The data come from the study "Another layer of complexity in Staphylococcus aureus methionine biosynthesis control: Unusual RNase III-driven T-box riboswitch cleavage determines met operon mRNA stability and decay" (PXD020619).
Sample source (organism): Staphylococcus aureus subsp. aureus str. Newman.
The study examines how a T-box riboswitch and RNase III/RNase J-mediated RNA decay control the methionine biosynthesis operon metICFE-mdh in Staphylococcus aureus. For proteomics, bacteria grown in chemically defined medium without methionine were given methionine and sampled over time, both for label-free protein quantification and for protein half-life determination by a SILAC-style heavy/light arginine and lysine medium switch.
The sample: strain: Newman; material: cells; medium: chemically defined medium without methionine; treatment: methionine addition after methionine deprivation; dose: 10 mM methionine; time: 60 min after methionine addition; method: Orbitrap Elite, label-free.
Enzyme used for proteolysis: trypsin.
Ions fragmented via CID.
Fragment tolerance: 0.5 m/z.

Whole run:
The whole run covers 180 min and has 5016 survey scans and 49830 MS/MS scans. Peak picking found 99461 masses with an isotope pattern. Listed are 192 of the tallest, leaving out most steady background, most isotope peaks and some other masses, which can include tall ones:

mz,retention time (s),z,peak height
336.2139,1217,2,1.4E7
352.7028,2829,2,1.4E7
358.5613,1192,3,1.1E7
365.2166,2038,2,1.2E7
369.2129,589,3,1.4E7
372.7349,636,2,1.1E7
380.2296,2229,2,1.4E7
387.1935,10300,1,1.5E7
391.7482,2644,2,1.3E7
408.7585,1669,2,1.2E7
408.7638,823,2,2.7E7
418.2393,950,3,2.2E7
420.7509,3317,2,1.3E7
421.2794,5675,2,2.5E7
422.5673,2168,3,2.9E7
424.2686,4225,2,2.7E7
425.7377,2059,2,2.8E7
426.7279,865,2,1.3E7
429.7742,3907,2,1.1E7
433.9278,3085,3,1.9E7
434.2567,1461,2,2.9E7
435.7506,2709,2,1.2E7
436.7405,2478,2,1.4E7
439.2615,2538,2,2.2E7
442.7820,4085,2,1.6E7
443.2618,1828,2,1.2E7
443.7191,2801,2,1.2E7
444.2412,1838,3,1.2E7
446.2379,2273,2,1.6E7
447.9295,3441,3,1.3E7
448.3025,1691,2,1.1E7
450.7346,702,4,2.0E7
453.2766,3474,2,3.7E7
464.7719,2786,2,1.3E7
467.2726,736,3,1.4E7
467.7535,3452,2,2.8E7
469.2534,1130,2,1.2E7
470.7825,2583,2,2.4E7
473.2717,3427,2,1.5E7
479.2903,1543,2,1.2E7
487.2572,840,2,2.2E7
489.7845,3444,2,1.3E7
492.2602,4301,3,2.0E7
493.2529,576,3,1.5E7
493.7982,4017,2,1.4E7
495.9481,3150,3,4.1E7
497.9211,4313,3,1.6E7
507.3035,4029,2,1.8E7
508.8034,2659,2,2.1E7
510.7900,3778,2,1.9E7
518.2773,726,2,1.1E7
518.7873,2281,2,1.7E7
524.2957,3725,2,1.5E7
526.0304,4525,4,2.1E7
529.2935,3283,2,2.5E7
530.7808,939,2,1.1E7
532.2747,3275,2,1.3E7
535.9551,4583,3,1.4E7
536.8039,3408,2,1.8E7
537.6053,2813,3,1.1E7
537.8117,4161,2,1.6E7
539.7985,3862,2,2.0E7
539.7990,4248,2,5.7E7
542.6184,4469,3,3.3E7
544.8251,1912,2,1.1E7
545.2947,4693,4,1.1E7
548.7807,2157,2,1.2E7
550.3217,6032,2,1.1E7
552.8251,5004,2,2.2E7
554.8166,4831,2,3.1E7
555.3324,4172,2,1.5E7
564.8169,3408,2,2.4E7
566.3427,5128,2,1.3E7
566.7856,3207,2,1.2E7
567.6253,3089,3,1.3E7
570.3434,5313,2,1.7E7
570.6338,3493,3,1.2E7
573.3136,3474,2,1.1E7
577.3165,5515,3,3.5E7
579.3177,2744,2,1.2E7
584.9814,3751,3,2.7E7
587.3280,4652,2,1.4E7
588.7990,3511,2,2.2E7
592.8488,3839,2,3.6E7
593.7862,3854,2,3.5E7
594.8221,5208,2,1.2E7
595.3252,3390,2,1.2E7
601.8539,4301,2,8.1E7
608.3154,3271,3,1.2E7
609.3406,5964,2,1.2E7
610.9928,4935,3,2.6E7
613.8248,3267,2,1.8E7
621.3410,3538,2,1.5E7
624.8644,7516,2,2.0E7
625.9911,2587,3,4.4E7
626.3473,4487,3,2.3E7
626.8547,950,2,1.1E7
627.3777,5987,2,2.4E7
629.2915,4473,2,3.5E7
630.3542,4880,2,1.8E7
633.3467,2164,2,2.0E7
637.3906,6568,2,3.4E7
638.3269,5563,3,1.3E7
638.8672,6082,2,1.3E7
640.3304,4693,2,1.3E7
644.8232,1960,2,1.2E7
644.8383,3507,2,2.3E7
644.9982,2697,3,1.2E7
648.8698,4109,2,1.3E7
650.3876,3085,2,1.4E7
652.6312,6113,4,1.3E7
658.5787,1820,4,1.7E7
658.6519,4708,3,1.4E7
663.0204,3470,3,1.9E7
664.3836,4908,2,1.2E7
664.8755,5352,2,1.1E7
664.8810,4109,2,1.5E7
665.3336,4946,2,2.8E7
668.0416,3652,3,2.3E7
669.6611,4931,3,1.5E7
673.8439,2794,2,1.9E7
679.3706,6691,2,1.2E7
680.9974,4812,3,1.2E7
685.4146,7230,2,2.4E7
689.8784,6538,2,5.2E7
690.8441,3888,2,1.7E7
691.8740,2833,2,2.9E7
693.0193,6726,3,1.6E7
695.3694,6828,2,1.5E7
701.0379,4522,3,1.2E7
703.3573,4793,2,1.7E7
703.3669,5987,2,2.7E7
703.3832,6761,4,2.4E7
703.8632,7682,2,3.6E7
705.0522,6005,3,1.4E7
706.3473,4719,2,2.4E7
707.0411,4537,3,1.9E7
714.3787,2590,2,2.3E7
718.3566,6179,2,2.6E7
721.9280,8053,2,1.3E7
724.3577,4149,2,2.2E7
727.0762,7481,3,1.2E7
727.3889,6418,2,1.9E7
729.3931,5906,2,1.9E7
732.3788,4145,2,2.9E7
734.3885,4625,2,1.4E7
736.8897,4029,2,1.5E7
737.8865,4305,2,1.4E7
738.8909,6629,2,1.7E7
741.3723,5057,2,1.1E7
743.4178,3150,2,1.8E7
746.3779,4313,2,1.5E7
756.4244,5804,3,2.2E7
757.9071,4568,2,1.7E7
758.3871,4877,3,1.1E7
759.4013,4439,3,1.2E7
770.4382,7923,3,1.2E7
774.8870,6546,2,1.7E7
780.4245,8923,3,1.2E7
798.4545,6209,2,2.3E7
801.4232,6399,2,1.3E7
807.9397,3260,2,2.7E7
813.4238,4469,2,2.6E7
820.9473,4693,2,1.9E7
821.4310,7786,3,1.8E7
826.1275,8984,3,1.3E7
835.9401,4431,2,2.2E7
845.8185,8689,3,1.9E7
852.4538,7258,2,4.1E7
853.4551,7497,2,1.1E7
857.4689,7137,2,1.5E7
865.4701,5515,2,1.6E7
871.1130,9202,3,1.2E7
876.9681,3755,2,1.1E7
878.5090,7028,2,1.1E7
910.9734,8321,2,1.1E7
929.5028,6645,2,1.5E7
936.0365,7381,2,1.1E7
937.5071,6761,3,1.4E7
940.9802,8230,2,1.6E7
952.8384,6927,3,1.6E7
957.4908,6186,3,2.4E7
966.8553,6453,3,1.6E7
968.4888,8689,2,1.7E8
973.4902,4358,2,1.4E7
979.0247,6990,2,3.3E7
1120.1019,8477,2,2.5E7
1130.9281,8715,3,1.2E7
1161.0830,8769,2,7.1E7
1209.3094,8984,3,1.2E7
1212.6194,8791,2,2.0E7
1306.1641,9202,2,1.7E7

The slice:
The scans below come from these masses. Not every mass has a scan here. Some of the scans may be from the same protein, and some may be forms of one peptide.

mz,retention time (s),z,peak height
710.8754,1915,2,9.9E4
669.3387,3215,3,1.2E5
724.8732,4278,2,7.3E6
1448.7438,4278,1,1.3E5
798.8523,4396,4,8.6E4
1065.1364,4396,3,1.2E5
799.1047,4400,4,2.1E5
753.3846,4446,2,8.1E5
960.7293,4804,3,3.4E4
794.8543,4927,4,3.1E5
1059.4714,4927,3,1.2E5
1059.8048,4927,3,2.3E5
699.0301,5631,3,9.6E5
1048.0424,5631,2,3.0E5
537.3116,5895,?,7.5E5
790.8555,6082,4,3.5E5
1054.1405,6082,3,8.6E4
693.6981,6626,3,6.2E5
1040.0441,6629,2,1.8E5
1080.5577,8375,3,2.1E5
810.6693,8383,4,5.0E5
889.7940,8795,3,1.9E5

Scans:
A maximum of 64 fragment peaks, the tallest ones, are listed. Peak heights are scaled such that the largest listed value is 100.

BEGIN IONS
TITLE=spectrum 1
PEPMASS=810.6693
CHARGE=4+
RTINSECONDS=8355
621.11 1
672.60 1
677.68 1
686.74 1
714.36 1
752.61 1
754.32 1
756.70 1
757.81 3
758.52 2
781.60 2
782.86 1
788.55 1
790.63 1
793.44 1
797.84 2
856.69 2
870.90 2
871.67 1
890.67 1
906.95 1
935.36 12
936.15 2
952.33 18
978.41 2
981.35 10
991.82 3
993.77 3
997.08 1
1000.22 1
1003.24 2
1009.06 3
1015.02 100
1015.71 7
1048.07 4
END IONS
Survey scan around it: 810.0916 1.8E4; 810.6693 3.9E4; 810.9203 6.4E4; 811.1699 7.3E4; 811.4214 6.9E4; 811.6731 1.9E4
Peak labels:
y12²⁺: 757.81
y16²⁺: 935.36
y17²⁺ +L: 991.82
y18²⁺ +I: 1048.07
Rank 1: VVTSPSFSPDKILGAILFEQTM[+15.9949]DREVESK
Estimated probability: 90%
Not ruled out: nothing close
From: Fructose-bisphosphate aldolase class 1 (fda, A6QK93)

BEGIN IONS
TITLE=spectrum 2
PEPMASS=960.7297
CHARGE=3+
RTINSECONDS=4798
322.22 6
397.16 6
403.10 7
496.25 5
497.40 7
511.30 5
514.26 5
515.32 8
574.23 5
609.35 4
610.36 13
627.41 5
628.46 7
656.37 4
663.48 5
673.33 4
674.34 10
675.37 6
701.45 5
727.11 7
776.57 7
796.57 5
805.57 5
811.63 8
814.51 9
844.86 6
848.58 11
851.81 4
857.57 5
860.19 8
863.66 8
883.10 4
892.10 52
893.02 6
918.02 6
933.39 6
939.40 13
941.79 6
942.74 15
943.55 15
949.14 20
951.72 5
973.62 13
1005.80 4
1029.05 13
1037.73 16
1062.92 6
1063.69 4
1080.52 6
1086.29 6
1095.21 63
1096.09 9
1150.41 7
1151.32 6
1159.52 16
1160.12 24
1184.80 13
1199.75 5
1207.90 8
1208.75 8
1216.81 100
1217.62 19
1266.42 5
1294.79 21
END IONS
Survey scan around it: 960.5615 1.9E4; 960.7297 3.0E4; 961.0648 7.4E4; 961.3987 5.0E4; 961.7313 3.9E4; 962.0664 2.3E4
Peak labels:
y4: 574.23
y5 +V: 673.33
y11²⁺: 727.11
y13²⁺ +NE: 848.58
y14²⁺ +S: 892.10
y15²⁺ +Y: 973.62
y16²⁺ +Q: 1037.73
y17²⁺ +D: 1095.21
y18²⁺ +E: 1159.52
y19²⁺ +N: 1216.81
y21²⁺ +GV: 1294.79
b6-H2O: 674.34
b9-H2O: 1080.52
Rank 1: EYGVNEDQYSNEDEM[+15.9949]FQLVHDM[+15.9949]R
Estimated probability: 99%
Not ruled out: nothing close
From: Fructose-bisphosphate aldolase class 1 (fda, A6QK93)

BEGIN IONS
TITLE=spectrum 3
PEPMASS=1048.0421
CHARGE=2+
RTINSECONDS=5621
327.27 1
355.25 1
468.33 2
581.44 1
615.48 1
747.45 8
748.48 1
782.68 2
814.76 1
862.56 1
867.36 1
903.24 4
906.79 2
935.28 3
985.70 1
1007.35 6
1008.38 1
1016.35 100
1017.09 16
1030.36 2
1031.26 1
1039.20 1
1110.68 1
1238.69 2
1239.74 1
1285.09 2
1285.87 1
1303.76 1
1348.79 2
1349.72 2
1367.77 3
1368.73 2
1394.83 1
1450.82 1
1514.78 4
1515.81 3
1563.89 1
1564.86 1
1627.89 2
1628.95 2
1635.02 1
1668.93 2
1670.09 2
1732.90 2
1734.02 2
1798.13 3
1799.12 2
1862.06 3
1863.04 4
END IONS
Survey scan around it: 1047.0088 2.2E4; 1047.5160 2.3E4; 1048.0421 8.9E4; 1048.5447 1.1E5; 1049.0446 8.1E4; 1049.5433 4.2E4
Peak labels:
y6: 747.45
y7 +D: 862.56
y11: 1367.77
y12 +F: 1514.78
y16²⁺: 935.28
b9: 985.70
b12 +TM[+15.9949]D: 1348.79
b15 +REV: 1732.90
b16 +E: 1862.06
y6 M+1: 748.48
y11 M+1: 1368.73
y12 M+1: 1515.81
b15 M+1: 1734.02
b16 M+1: 1863.04
Rank 1: ILGAILFEQTM[+15.9949]DREVESK
Estimated probability: 99%
Not ruled out: nothing close
From: Fructose-bisphosphate aldolase class 1 (fda, A6QK93)

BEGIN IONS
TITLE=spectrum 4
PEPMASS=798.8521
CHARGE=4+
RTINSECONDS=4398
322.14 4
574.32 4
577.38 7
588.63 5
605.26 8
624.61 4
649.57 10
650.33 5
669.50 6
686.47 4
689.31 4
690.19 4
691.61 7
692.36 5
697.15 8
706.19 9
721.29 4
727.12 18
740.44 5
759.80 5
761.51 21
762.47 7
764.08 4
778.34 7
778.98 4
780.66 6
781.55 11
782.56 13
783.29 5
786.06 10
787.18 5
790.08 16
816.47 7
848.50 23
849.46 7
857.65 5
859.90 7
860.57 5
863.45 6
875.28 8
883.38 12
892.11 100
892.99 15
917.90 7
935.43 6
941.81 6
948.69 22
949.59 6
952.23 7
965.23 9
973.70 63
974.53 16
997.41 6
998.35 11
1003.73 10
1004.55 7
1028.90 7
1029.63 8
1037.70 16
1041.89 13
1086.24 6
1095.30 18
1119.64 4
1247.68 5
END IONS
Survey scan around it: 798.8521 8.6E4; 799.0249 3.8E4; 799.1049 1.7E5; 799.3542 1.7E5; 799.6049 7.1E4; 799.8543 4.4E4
Against scan 2, this peptide measures about 312.21 Da heavier. The peaks in common include scan 2's y4, y11²⁺, y13²⁺, y14²⁺, y15²⁺, y16²⁺ and y17²⁺.
Peak labels:
y2 +M[+15.9949]R: 322.14
y4 +HD: 574.32
y6 +LV: 786.06
y11²⁺: 727.12
y13²⁺ +NE: 848.50
y14²⁺ +S: 892.11
y15²⁺ +Y: 973.70
y15³⁺: 649.57
y16²⁺ +Q: 1037.70
y17²⁺ +D: 1095.30
y24³⁺: 1003.73
b5: 605.26
b7 +GV: 761.51
b8 +N: 875.28
b11 +EDQ: 1247.68
b12²⁺ +Y: 706.19
b7 M+1: 762.47
y6 M+1: 787.18
Rank 1: ALKEYGVNEDQYSNEDEM[+15.9949]FQLVHDM[+15.9949]R
Estimated probability: 99%
Not ruled out: nothing close
From: Fructose-bisphosphate aldolase class 1 (fda, A6QK93)

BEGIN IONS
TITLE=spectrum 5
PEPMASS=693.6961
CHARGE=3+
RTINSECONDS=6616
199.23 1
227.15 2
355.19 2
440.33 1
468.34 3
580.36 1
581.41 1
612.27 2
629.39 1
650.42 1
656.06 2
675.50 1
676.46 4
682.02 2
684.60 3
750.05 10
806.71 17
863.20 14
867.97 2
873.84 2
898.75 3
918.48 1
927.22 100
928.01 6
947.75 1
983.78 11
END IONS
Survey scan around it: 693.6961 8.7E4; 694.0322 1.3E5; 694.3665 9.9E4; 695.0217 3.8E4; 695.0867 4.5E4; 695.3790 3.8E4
Peak labels:
y11²⁺: 676.46
y12²⁺ +F: 750.05
y13²⁺ +L: 806.71
y14²⁺ +I: 863.20
y15²⁺ +A: 898.75
y16²⁺ +G: 927.22
y17²⁺ +L: 983.78
b2 +IL: 227.15
b5 +GAI: 468.34
Rank 1: ILGAILFEQTMDREVESK
Estimated probability: 90%
Not ruled out: nothing close
From: Fructose-bisphosphate aldolase class 1 (fda, A6QK93)

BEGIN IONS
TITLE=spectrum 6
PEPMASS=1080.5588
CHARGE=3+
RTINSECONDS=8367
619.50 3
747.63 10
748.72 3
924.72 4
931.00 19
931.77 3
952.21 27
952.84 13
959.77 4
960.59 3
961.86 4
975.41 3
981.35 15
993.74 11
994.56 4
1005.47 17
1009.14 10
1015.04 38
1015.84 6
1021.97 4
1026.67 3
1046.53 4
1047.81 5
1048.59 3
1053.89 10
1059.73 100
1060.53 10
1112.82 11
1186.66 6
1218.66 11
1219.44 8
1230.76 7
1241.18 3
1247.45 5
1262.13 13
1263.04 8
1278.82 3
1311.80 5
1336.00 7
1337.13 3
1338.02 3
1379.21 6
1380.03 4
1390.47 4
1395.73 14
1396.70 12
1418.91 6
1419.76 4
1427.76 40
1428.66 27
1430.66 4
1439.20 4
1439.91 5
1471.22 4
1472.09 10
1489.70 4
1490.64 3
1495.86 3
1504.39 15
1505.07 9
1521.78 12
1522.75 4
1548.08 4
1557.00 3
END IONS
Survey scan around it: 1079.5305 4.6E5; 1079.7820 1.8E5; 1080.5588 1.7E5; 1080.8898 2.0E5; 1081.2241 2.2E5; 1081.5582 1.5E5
Peak labels:
y22²⁺: 1262.13
b26²⁺: 1439.20
Rank 1: VVTSPSFSPDKILGAILFEQTM[+15.9949]DREVESK
Estimated probability: 90%
Not ruled out: nothing close
From: Fructose-bisphosphate aldolase class 1 (fda, A6QK93)

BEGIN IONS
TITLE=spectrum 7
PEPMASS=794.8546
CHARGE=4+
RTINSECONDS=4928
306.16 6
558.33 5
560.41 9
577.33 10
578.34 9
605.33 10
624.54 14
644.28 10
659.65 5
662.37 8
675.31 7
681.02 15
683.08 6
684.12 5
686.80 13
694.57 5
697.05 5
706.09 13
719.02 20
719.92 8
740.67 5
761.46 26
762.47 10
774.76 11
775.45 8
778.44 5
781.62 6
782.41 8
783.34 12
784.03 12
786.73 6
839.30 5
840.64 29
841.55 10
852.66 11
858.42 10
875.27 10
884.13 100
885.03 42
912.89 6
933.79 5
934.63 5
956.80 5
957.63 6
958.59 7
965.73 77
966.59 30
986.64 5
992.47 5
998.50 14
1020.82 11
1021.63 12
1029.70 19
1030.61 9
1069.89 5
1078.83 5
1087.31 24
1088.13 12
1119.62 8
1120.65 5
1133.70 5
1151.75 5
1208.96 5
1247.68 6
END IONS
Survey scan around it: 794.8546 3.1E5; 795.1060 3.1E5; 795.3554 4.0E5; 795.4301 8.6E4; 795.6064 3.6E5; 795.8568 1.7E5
Against scan 4, the neutral mass is about 15.99 Da lighter. Recurring here: that scan's b5, b7, b11 and b12²⁺. Shifted by that mass, divided by the ion's charge: that scan's y2 to 306.16, y4 to 558.33, y13²⁺ to 840.64, y14²⁺ to 884.13, y15²⁺ to 965.73.
Peak labels:
y2 +MR: 306.16
y4 +HD: 558.33
y12²⁺: 783.34
y13²⁺ +N: 840.64
y14²⁺ +S: 884.13
y15²⁺ +Y: 965.73
y16²⁺ +Q: 1029.70
y16³⁺: 686.80
y17²⁺ +D: 1087.31
y18²⁺ +E: 1151.75
b5: 605.33
b6 +G: 662.37
b7 +V: 761.46
b10 +NED: 1119.62
b10²⁺: 560.41
b11 +Q: 1247.68
b11²⁺: 624.54
b12²⁺ +Y: 706.09
b9-H2O: 986.64
a5: 577.33
b6-H2O or y15³⁺: 644.28
y11²⁺ or y17-H2O³⁺: 719.02
b8-NH3 or y21³⁺: 858.42
b7 M+1: 762.47
b10 M+1: 1120.65
Rank 1: ALKEYGVNEDQYSNEDEM[+15.9949]FQLVHDMR
Estimated probability: 90%
Not ruled out: ALKEYGVNEDQYSNEDEMFQLVHDM[+15.9949]R (prob. 5%)
From: Fructose-bisphosphate aldolase class 1 (fda, A6QK93)

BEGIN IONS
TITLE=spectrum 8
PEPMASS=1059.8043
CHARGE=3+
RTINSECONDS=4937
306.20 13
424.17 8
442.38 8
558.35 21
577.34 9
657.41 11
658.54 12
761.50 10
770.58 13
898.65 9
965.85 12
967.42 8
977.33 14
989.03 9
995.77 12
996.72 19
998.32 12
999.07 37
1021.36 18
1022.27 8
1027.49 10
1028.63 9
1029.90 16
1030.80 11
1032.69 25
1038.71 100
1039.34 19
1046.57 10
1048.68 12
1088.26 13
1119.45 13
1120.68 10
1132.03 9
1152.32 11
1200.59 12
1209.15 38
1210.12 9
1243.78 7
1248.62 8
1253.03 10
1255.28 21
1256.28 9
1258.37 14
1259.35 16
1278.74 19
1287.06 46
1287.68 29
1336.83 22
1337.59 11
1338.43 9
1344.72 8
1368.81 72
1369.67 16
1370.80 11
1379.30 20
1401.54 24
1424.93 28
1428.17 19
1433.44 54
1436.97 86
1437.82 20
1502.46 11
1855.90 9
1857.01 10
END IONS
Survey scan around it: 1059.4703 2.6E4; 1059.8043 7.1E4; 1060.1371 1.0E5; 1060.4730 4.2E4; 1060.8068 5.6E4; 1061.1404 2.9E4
Peak labels:
y2 +MR: 306.20
y4 +HD: 558.35
y5 +V: 657.41
y6 +L: 770.58
y7 +Q: 898.65
y15²⁺: 965.85
y16²⁺ +Q: 1029.90
y19²⁺ +DED: 1209.15
y20²⁺ +V: 1258.37
y21²⁺ +G: 1287.06
y22²⁺ +Y: 1368.81
y23²⁺ +E: 1433.44
b4: 442.38
b7 +YGV: 761.50
b11: 1248.62
b23²⁺: 1379.30
b24²⁺ +D: 1436.97
b25²⁺ +M: 1502.46
y8-H2O: 1027.49
b4-H2O: 424.17
a5: 577.34
Rank 1: ALKEYGVDEDQYSNEDEM[+15.9949]FQLVHDMR
Estimated probability: 90%
Not ruled out: nothing close
From: Fructose-bisphosphate aldolase class 1 (fda, A6QK93) (or a close relative)

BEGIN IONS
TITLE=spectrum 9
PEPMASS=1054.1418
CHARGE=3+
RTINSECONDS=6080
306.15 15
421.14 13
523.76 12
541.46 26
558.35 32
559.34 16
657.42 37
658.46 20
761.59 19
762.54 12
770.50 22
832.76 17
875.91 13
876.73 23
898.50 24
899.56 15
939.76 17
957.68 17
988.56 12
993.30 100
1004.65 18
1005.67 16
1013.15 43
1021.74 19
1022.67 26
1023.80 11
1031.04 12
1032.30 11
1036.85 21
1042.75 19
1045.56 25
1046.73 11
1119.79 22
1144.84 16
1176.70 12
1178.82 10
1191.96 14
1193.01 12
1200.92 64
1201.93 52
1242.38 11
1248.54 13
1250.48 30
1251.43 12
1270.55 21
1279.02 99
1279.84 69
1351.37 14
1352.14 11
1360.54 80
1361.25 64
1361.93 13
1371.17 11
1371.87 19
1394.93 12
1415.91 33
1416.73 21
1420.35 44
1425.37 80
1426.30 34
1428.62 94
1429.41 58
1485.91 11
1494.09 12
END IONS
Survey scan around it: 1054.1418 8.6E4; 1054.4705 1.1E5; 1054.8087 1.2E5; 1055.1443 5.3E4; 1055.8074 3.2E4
Against scan 7, this peptide measures about 15.99 Da lighter. Shared peaks include scan 7's b7, y2 and y4. Moved by the same mass, divided by the ion's charge: scan 7's y13²⁺ to 832.76, y14²⁺ to 875.91, y15²⁺ to 957.68, y16²⁺ to 1021.74.
Peak labels:
y2 +MR: 306.15
y3 +D: 421.14
y4 +H: 558.35
y5 +V: 657.42
y6 +L: 770.50
y7 +Q: 898.50
y8 +F: 1045.56
y9 +M: 1176.70
y13²⁺: 832.76
y14²⁺ +S: 875.91
y15²⁺ +Y: 957.68
y16²⁺ +Q: 1021.74
y19²⁺ +NED: 1200.92
y20²⁺ +V: 1250.48
y21²⁺ +G: 1279.02
y22²⁺ +Y: 1360.54
b7: 761.59
b9 +NE: 1004.65
b17²⁺: 993.30
b24²⁺: 1428.62
b25²⁺ +M: 1494.09
b23-H2O²⁺: 1361.93
y4 M+1: 559.34
y5 M+1: 658.46
y7 M+1: 899.56
y8 M+1: 1046.73
Rank 1: ALKEYGVNEDQYSNEDEMFQLVHDMR
Estimated probability: 99%
Not ruled out: nothing close
From: Fructose-bisphosphate aldolase class 1 (fda, A6QK93)

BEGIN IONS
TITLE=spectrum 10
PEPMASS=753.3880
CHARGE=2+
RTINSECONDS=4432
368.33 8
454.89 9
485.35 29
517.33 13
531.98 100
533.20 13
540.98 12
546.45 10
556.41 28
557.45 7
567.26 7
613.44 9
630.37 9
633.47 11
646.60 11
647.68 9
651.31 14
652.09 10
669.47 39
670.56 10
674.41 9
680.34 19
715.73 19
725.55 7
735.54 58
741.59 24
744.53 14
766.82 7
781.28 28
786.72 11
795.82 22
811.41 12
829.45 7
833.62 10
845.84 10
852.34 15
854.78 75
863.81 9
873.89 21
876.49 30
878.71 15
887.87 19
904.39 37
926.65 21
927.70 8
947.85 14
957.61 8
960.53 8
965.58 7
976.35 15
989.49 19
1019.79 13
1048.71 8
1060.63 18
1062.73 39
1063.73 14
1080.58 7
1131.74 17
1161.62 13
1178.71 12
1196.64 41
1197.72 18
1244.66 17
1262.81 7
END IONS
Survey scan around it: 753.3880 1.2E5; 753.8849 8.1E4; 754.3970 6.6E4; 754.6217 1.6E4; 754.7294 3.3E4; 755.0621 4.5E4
Peak labels: none made
Rank 1: not identified

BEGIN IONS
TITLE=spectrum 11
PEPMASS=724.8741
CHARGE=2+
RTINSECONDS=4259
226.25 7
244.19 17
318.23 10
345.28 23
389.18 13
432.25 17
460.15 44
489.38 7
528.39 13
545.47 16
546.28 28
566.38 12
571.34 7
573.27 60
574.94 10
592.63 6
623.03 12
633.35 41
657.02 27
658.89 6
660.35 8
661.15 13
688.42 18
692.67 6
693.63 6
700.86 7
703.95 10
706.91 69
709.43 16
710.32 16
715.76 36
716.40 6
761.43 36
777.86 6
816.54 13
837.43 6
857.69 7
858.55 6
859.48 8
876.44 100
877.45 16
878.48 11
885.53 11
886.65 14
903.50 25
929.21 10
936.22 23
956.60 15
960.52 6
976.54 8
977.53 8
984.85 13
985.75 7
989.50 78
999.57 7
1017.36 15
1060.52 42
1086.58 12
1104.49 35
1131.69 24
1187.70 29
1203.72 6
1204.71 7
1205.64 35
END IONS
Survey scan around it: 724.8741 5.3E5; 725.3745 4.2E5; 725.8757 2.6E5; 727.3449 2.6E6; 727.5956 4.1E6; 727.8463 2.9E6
Peak labels:
y2 +PK: 244.19
y3 +T: 345.28
y4 +S: 432.25
y5 +G: 489.38
y6 +G: 546.28
y7 +S: 633.35
y8 +Q: 761.43
y9 +D: 876.44
y10 +L: 989.50
y11 +A: 1060.52
y12 +A: 1131.69
y12²⁺: 566.38
y13²⁺ +I: 623.03
b3 +GFI: 318.23
b4 +A: 389.18
b5 +A: 460.15
b6 +L: 573.27
b7 +D: 688.42
b8 +Q: 816.54
b9 +S: 903.50
b10 +G: 960.52
b12 +GS: 1104.49
b13 +T: 1205.64
y2-H2O: 226.25
y6-H2O: 528.39
y9-NH3: 859.48
b9-H2O: 885.53
b11-H2O: 999.57
b12-H2O: 1086.58
a7: 660.35
parent-H2O²⁺: 715.76
y9 M+1: 877.45
Rank 1: GFIAALDQSGGSTPK
Estimated probability: 99%
Not ruled out: nothing close
From: Fructose-bisphosphate aldolase class 1 (fda, A6QK93)

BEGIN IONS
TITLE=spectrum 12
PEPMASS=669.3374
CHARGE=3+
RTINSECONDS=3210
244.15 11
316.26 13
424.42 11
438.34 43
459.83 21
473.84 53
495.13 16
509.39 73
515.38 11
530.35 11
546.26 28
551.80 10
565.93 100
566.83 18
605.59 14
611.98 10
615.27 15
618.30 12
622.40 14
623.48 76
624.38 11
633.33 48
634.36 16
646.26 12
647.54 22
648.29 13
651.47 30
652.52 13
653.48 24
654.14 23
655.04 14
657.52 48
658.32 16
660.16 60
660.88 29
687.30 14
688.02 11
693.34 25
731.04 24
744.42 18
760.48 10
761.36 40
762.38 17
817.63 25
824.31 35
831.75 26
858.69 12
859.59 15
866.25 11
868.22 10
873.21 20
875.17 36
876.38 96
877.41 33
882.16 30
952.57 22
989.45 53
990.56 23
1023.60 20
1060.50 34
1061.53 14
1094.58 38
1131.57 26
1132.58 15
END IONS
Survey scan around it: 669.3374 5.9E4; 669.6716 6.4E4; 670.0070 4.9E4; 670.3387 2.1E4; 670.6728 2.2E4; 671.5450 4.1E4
Against scan 11, this peptide measures about 557.26 Da heavier. Shared peaks include scan 11's y2, y6, y7, y8, y9, y10, y11 and y12.
Peak labels:
y2 +PK: 244.15
y6: 546.26
y7 +S: 633.33
y8 +Q: 761.36
y9 +D: 876.38
y10 +L: 989.45
y10²⁺: 495.13
y11 +A: 1060.50
y12 +A: 1131.57
y17²⁺: 817.63
y18²⁺ +N[-17.0265]: 866.25
b8²⁺: 438.34
b9²⁺ +A: 473.84
b10²⁺ +A: 509.39
b11²⁺ +L: 565.93
b12²⁺ +D: 623.48
b14²⁺ +QS: 731.04
b18²⁺: 882.16
b6 or y7-H2O: 615.27
b13²⁺ or y14-H2O²⁺: 687.30
b7-H2O or y8-NH3: 744.42
y7 M+1: 634.36
y9 M+1: 877.41
y10 M+1: 990.56
y11 M+1: 1061.53
y12 M+1: 1132.58
Rank 1: M[+15.9949]KN[-17.0265]GKGFIAALDQSGGSTPK
Estimated probability: 70%
Not ruled out: something else (prob. 30%)
From: Fructose-bisphosphate aldolase class 1 (fda, A6QK93), if the peptide is right

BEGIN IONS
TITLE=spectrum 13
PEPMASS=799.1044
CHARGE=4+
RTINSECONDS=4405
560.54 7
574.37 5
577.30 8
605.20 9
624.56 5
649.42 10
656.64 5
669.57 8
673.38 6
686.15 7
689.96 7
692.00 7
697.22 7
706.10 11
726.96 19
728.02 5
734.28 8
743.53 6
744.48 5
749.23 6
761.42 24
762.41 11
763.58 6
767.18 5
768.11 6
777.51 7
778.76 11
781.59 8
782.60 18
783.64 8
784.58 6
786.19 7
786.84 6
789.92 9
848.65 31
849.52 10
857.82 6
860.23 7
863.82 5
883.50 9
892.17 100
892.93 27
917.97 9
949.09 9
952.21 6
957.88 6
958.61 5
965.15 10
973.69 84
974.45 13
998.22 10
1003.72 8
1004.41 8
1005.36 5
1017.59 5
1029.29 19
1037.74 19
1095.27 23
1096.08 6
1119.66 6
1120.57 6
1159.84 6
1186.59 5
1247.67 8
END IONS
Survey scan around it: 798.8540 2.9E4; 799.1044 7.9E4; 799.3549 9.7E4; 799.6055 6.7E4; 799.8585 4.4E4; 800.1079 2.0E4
Relative to scan 8, this peptide measures about 16.00 Da heavier. Shared peaks include that scan's b7. Shifted by that mass, divided by the ion's charge: that scan's y4 to 574.37, y5 to 673.38, y15²⁺ to 973.69, y16²⁺ to 1037.74.
Peak labels:
y4: 574.37
y5 +V: 673.38
y11²⁺: 726.96
y13²⁺ +NE: 848.65
y14²⁺ +S: 892.17
y15²⁺ +Y: 973.69
y15³⁺: 649.42
y16²⁺ +Q: 1037.74
y17²⁺ +D: 1095.27
b5: 605.20
b7 +GV: 761.42
b10 +DED: 1120.57
a5: 577.30
b7 M+1: 762.41
Rank 1: ALKEYGVDEDQYSNEDEM[+15.9949]FQLVHDM[+15.9949]R
Estimated probability: 90%
Not ruled out: nothing close
From: Fructose-bisphosphate aldolase class 1 (fda, A6QK93) (or a close relative)

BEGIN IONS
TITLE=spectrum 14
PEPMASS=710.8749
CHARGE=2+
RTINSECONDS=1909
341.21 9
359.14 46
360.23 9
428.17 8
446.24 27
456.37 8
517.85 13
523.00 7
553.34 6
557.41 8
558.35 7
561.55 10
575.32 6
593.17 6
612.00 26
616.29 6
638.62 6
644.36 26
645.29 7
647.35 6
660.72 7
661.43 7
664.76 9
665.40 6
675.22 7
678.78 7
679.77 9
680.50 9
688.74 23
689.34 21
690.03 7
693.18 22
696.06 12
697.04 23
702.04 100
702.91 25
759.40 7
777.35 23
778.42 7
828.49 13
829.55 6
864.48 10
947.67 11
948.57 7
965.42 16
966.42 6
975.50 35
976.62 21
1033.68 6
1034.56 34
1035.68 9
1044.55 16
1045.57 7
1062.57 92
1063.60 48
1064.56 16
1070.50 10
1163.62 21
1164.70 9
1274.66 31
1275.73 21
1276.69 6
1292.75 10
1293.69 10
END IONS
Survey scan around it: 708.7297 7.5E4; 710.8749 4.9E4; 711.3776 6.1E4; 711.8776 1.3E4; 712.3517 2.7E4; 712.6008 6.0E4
Peak labels:
y3 +PDK: 359.14
y4 +S: 446.24
y5 +F: 593.17
y7 +PS: 777.35
y8 +S: 864.48
y9 +T: 965.42
y10 +V: 1064.56
y11 +V: 1163.62
b4: 456.37
b5 +T: 557.41
b6 +S: 644.36
b8 +PS: 828.49
b9 +F: 975.50
b10 +S: 1062.57
b12 +PD: 1274.66
y5-H2O: 575.32
y7-H2O: 759.40
b10-H2O: 1044.55
a6: 616.29
a10: 1034.56
parent-H2O²⁺: 702.04
y3 M+1: 360.23
b6 M+1: 645.29
y7 M+1: 778.42
b8 M+1: 829.55
y9 M+1: 966.42
b9 M+1: 976.62
b10 M+1: 1063.60
y11 M+1: 1164.70
b12 M+1: 1275.73
Rank 1: TRVVTSPSFSPDK
Estimated probability: 99%
Not ruled out: nothing close
From: Fructose-bisphosphate aldolase class 1 (fda, A6QK93)

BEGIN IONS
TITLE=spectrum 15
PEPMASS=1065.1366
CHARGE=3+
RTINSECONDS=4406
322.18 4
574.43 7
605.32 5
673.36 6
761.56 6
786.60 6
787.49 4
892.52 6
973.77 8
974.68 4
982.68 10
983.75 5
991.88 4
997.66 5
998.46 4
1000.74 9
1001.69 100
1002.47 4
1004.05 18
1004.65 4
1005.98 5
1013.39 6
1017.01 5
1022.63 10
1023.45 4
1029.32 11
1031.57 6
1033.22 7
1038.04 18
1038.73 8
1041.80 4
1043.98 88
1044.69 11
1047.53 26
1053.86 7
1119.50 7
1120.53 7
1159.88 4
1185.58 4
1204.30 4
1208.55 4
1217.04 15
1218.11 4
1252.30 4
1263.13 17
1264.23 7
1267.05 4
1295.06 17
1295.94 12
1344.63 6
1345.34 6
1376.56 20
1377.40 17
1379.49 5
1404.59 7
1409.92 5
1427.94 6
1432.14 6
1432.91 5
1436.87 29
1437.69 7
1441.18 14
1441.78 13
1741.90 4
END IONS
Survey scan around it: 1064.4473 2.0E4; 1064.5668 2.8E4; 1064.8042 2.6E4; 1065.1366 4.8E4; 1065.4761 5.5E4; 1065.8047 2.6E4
The same neutral mass as scan 13, in a different charge state and at about the same time. The peaks in common include that scan's b5, b7, y4 and y5.
Peak labels:
y2 +M[+15.9949]R: 322.18
y4 +HD: 574.43
y5 +V: 673.36
y9: 1208.55
y19²⁺: 1217.04
y21²⁺ +GV: 1295.06
y22²⁺ +Y: 1376.56
y23²⁺ +E: 1441.18
y24³⁺ +K: 1004.05
b5: 605.32
b7 +GV: 761.56
b15: 1741.90
b24²⁺: 1436.87
y8-NH3: 1044.69
y23-H2O²⁺: 1432.14
Rank 1: ALKEYGVDEDQYSNEDEM[+15.9949]FQLVHDM[+15.9949]R
Estimated probability: 90%
Not ruled out: nothing close
From: Fructose-bisphosphate aldolase class 1 (fda, A6QK93) (or a close relative)

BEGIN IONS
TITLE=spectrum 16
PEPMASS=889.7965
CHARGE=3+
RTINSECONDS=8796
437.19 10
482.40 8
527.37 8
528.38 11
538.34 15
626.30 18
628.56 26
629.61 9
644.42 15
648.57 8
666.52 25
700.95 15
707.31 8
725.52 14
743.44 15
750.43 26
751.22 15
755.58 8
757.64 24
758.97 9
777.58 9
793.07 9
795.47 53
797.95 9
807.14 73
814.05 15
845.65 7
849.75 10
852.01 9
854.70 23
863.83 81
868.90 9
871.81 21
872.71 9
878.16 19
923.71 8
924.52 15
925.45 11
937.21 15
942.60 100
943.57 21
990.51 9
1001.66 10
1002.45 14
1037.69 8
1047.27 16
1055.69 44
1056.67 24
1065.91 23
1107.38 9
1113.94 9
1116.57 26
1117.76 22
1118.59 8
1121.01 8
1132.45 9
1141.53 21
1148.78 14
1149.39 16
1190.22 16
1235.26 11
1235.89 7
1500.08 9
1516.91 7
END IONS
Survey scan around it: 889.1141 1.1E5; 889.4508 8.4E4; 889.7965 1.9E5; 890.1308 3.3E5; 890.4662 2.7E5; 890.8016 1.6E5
Peak labels:
y4: 538.34
y5 +Q: 666.52
y6 +E: 795.47
y7 +F: 942.60
y8 +L: 1055.69
y8²⁺: 528.38
y20²⁺: 1141.53
y22²⁺ +TS: 1235.26
b15: 1500.08
b15²⁺: 750.43
b16²⁺ +I: 807.14
b17²⁺ +L: 863.83
b18²⁺ +F: 937.21
b19²⁺ +E: 1001.66
b20²⁺ +Q: 1065.91
b21²⁺ +T: 1116.57
y7-H2O: 924.52
b17-H2O²⁺: 854.70
b21-H2O²⁺: 1107.38
a8 or y6-H2O: 777.58
y7-H2O M+1: 925.45
y7 M+1: 943.57
y8 M+1: 1056.67
Rank 1: VVTSPSFSPDKILGAILFEQTM[+15.9949]DR
Estimated probability: 90%
Not ruled out: nothing close
From: Fructose-bisphosphate aldolase class 1 (fda, A6QK93)

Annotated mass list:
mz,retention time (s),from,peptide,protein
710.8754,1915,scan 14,TRVVTSPSFSPDK,fda
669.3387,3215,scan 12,M[+15.9949]KN[-17.0265]GKGFIAALDQSGGSTPK (uncertain),"fda, if the peptide is right"
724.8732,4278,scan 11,GFIAALDQSGGSTPK,fda
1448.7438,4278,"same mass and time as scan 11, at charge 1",GFIAALDQSGGSTPK,fda
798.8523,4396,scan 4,ALKEYGVNEDQYSNEDEM[+15.9949]FQLVHDM[+15.9949]R,fda
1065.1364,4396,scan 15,ALKEYGVDEDQYSNEDEM[+15.9949]FQLVHDM[+15.9949]R,fda (or a close relative)
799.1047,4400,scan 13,ALKEYGVDEDQYSNEDEM[+15.9949]FQLVHDM[+15.9949]R,fda (or a close relative)
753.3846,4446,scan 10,unlabelled,-
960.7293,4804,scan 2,EYGVNEDQYSNEDEM[+15.9949]FQLVHDM[+15.9949]R,fda
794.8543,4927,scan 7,ALKEYGVNEDQYSNEDEM[+15.9949]FQLVHDMR (site uncertain),fda
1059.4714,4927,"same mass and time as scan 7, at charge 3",ALKEYGVNEDQYSNEDEM[+15.9949]FQLVHDMR (site uncertain),fda
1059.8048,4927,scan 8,ALKEYGVDEDQYSNEDEM[+15.9949]FQLVHDMR,fda (or a close relative)
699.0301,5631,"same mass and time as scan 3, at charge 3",ILGAILFEQTM[+15.9949]DREVESK,fda
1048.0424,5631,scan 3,ILGAILFEQTM[+15.9949]DREVESK,fda
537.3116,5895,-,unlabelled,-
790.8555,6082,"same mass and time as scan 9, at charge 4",ALKEYGVNEDQYSNEDEMFQLVHDMR,fda
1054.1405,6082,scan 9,ALKEYGVNEDQYSNEDEMFQLVHDMR,fda
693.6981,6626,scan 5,ILGAILFEQTMDREVESK,fda
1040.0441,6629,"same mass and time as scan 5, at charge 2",ILGAILFEQTMDREVESK,fda
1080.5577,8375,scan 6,VVTSPSFSPDKILGAILFEQTM[+15.9949]DREVESK,fda
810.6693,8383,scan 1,VVTSPSFSPDKILGAILFEQTM[+15.9949]DREVESK,fda
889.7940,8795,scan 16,VVTSPSFSPDKILGAILFEQTM[+15.9949]DR,fda

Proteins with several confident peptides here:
- Scans 1, 2, 3, 4, 5, 6, 7, 8, 9, 11, 13, 14, 15 and 16: 8 peptides of Fructose-bisphosphate aldolase class 1 (fda, A6QK93). These scans cover residues 14-85 of its 296 residues. 1 of the peptides could also come from a close relative. Scan 12 may belong here too.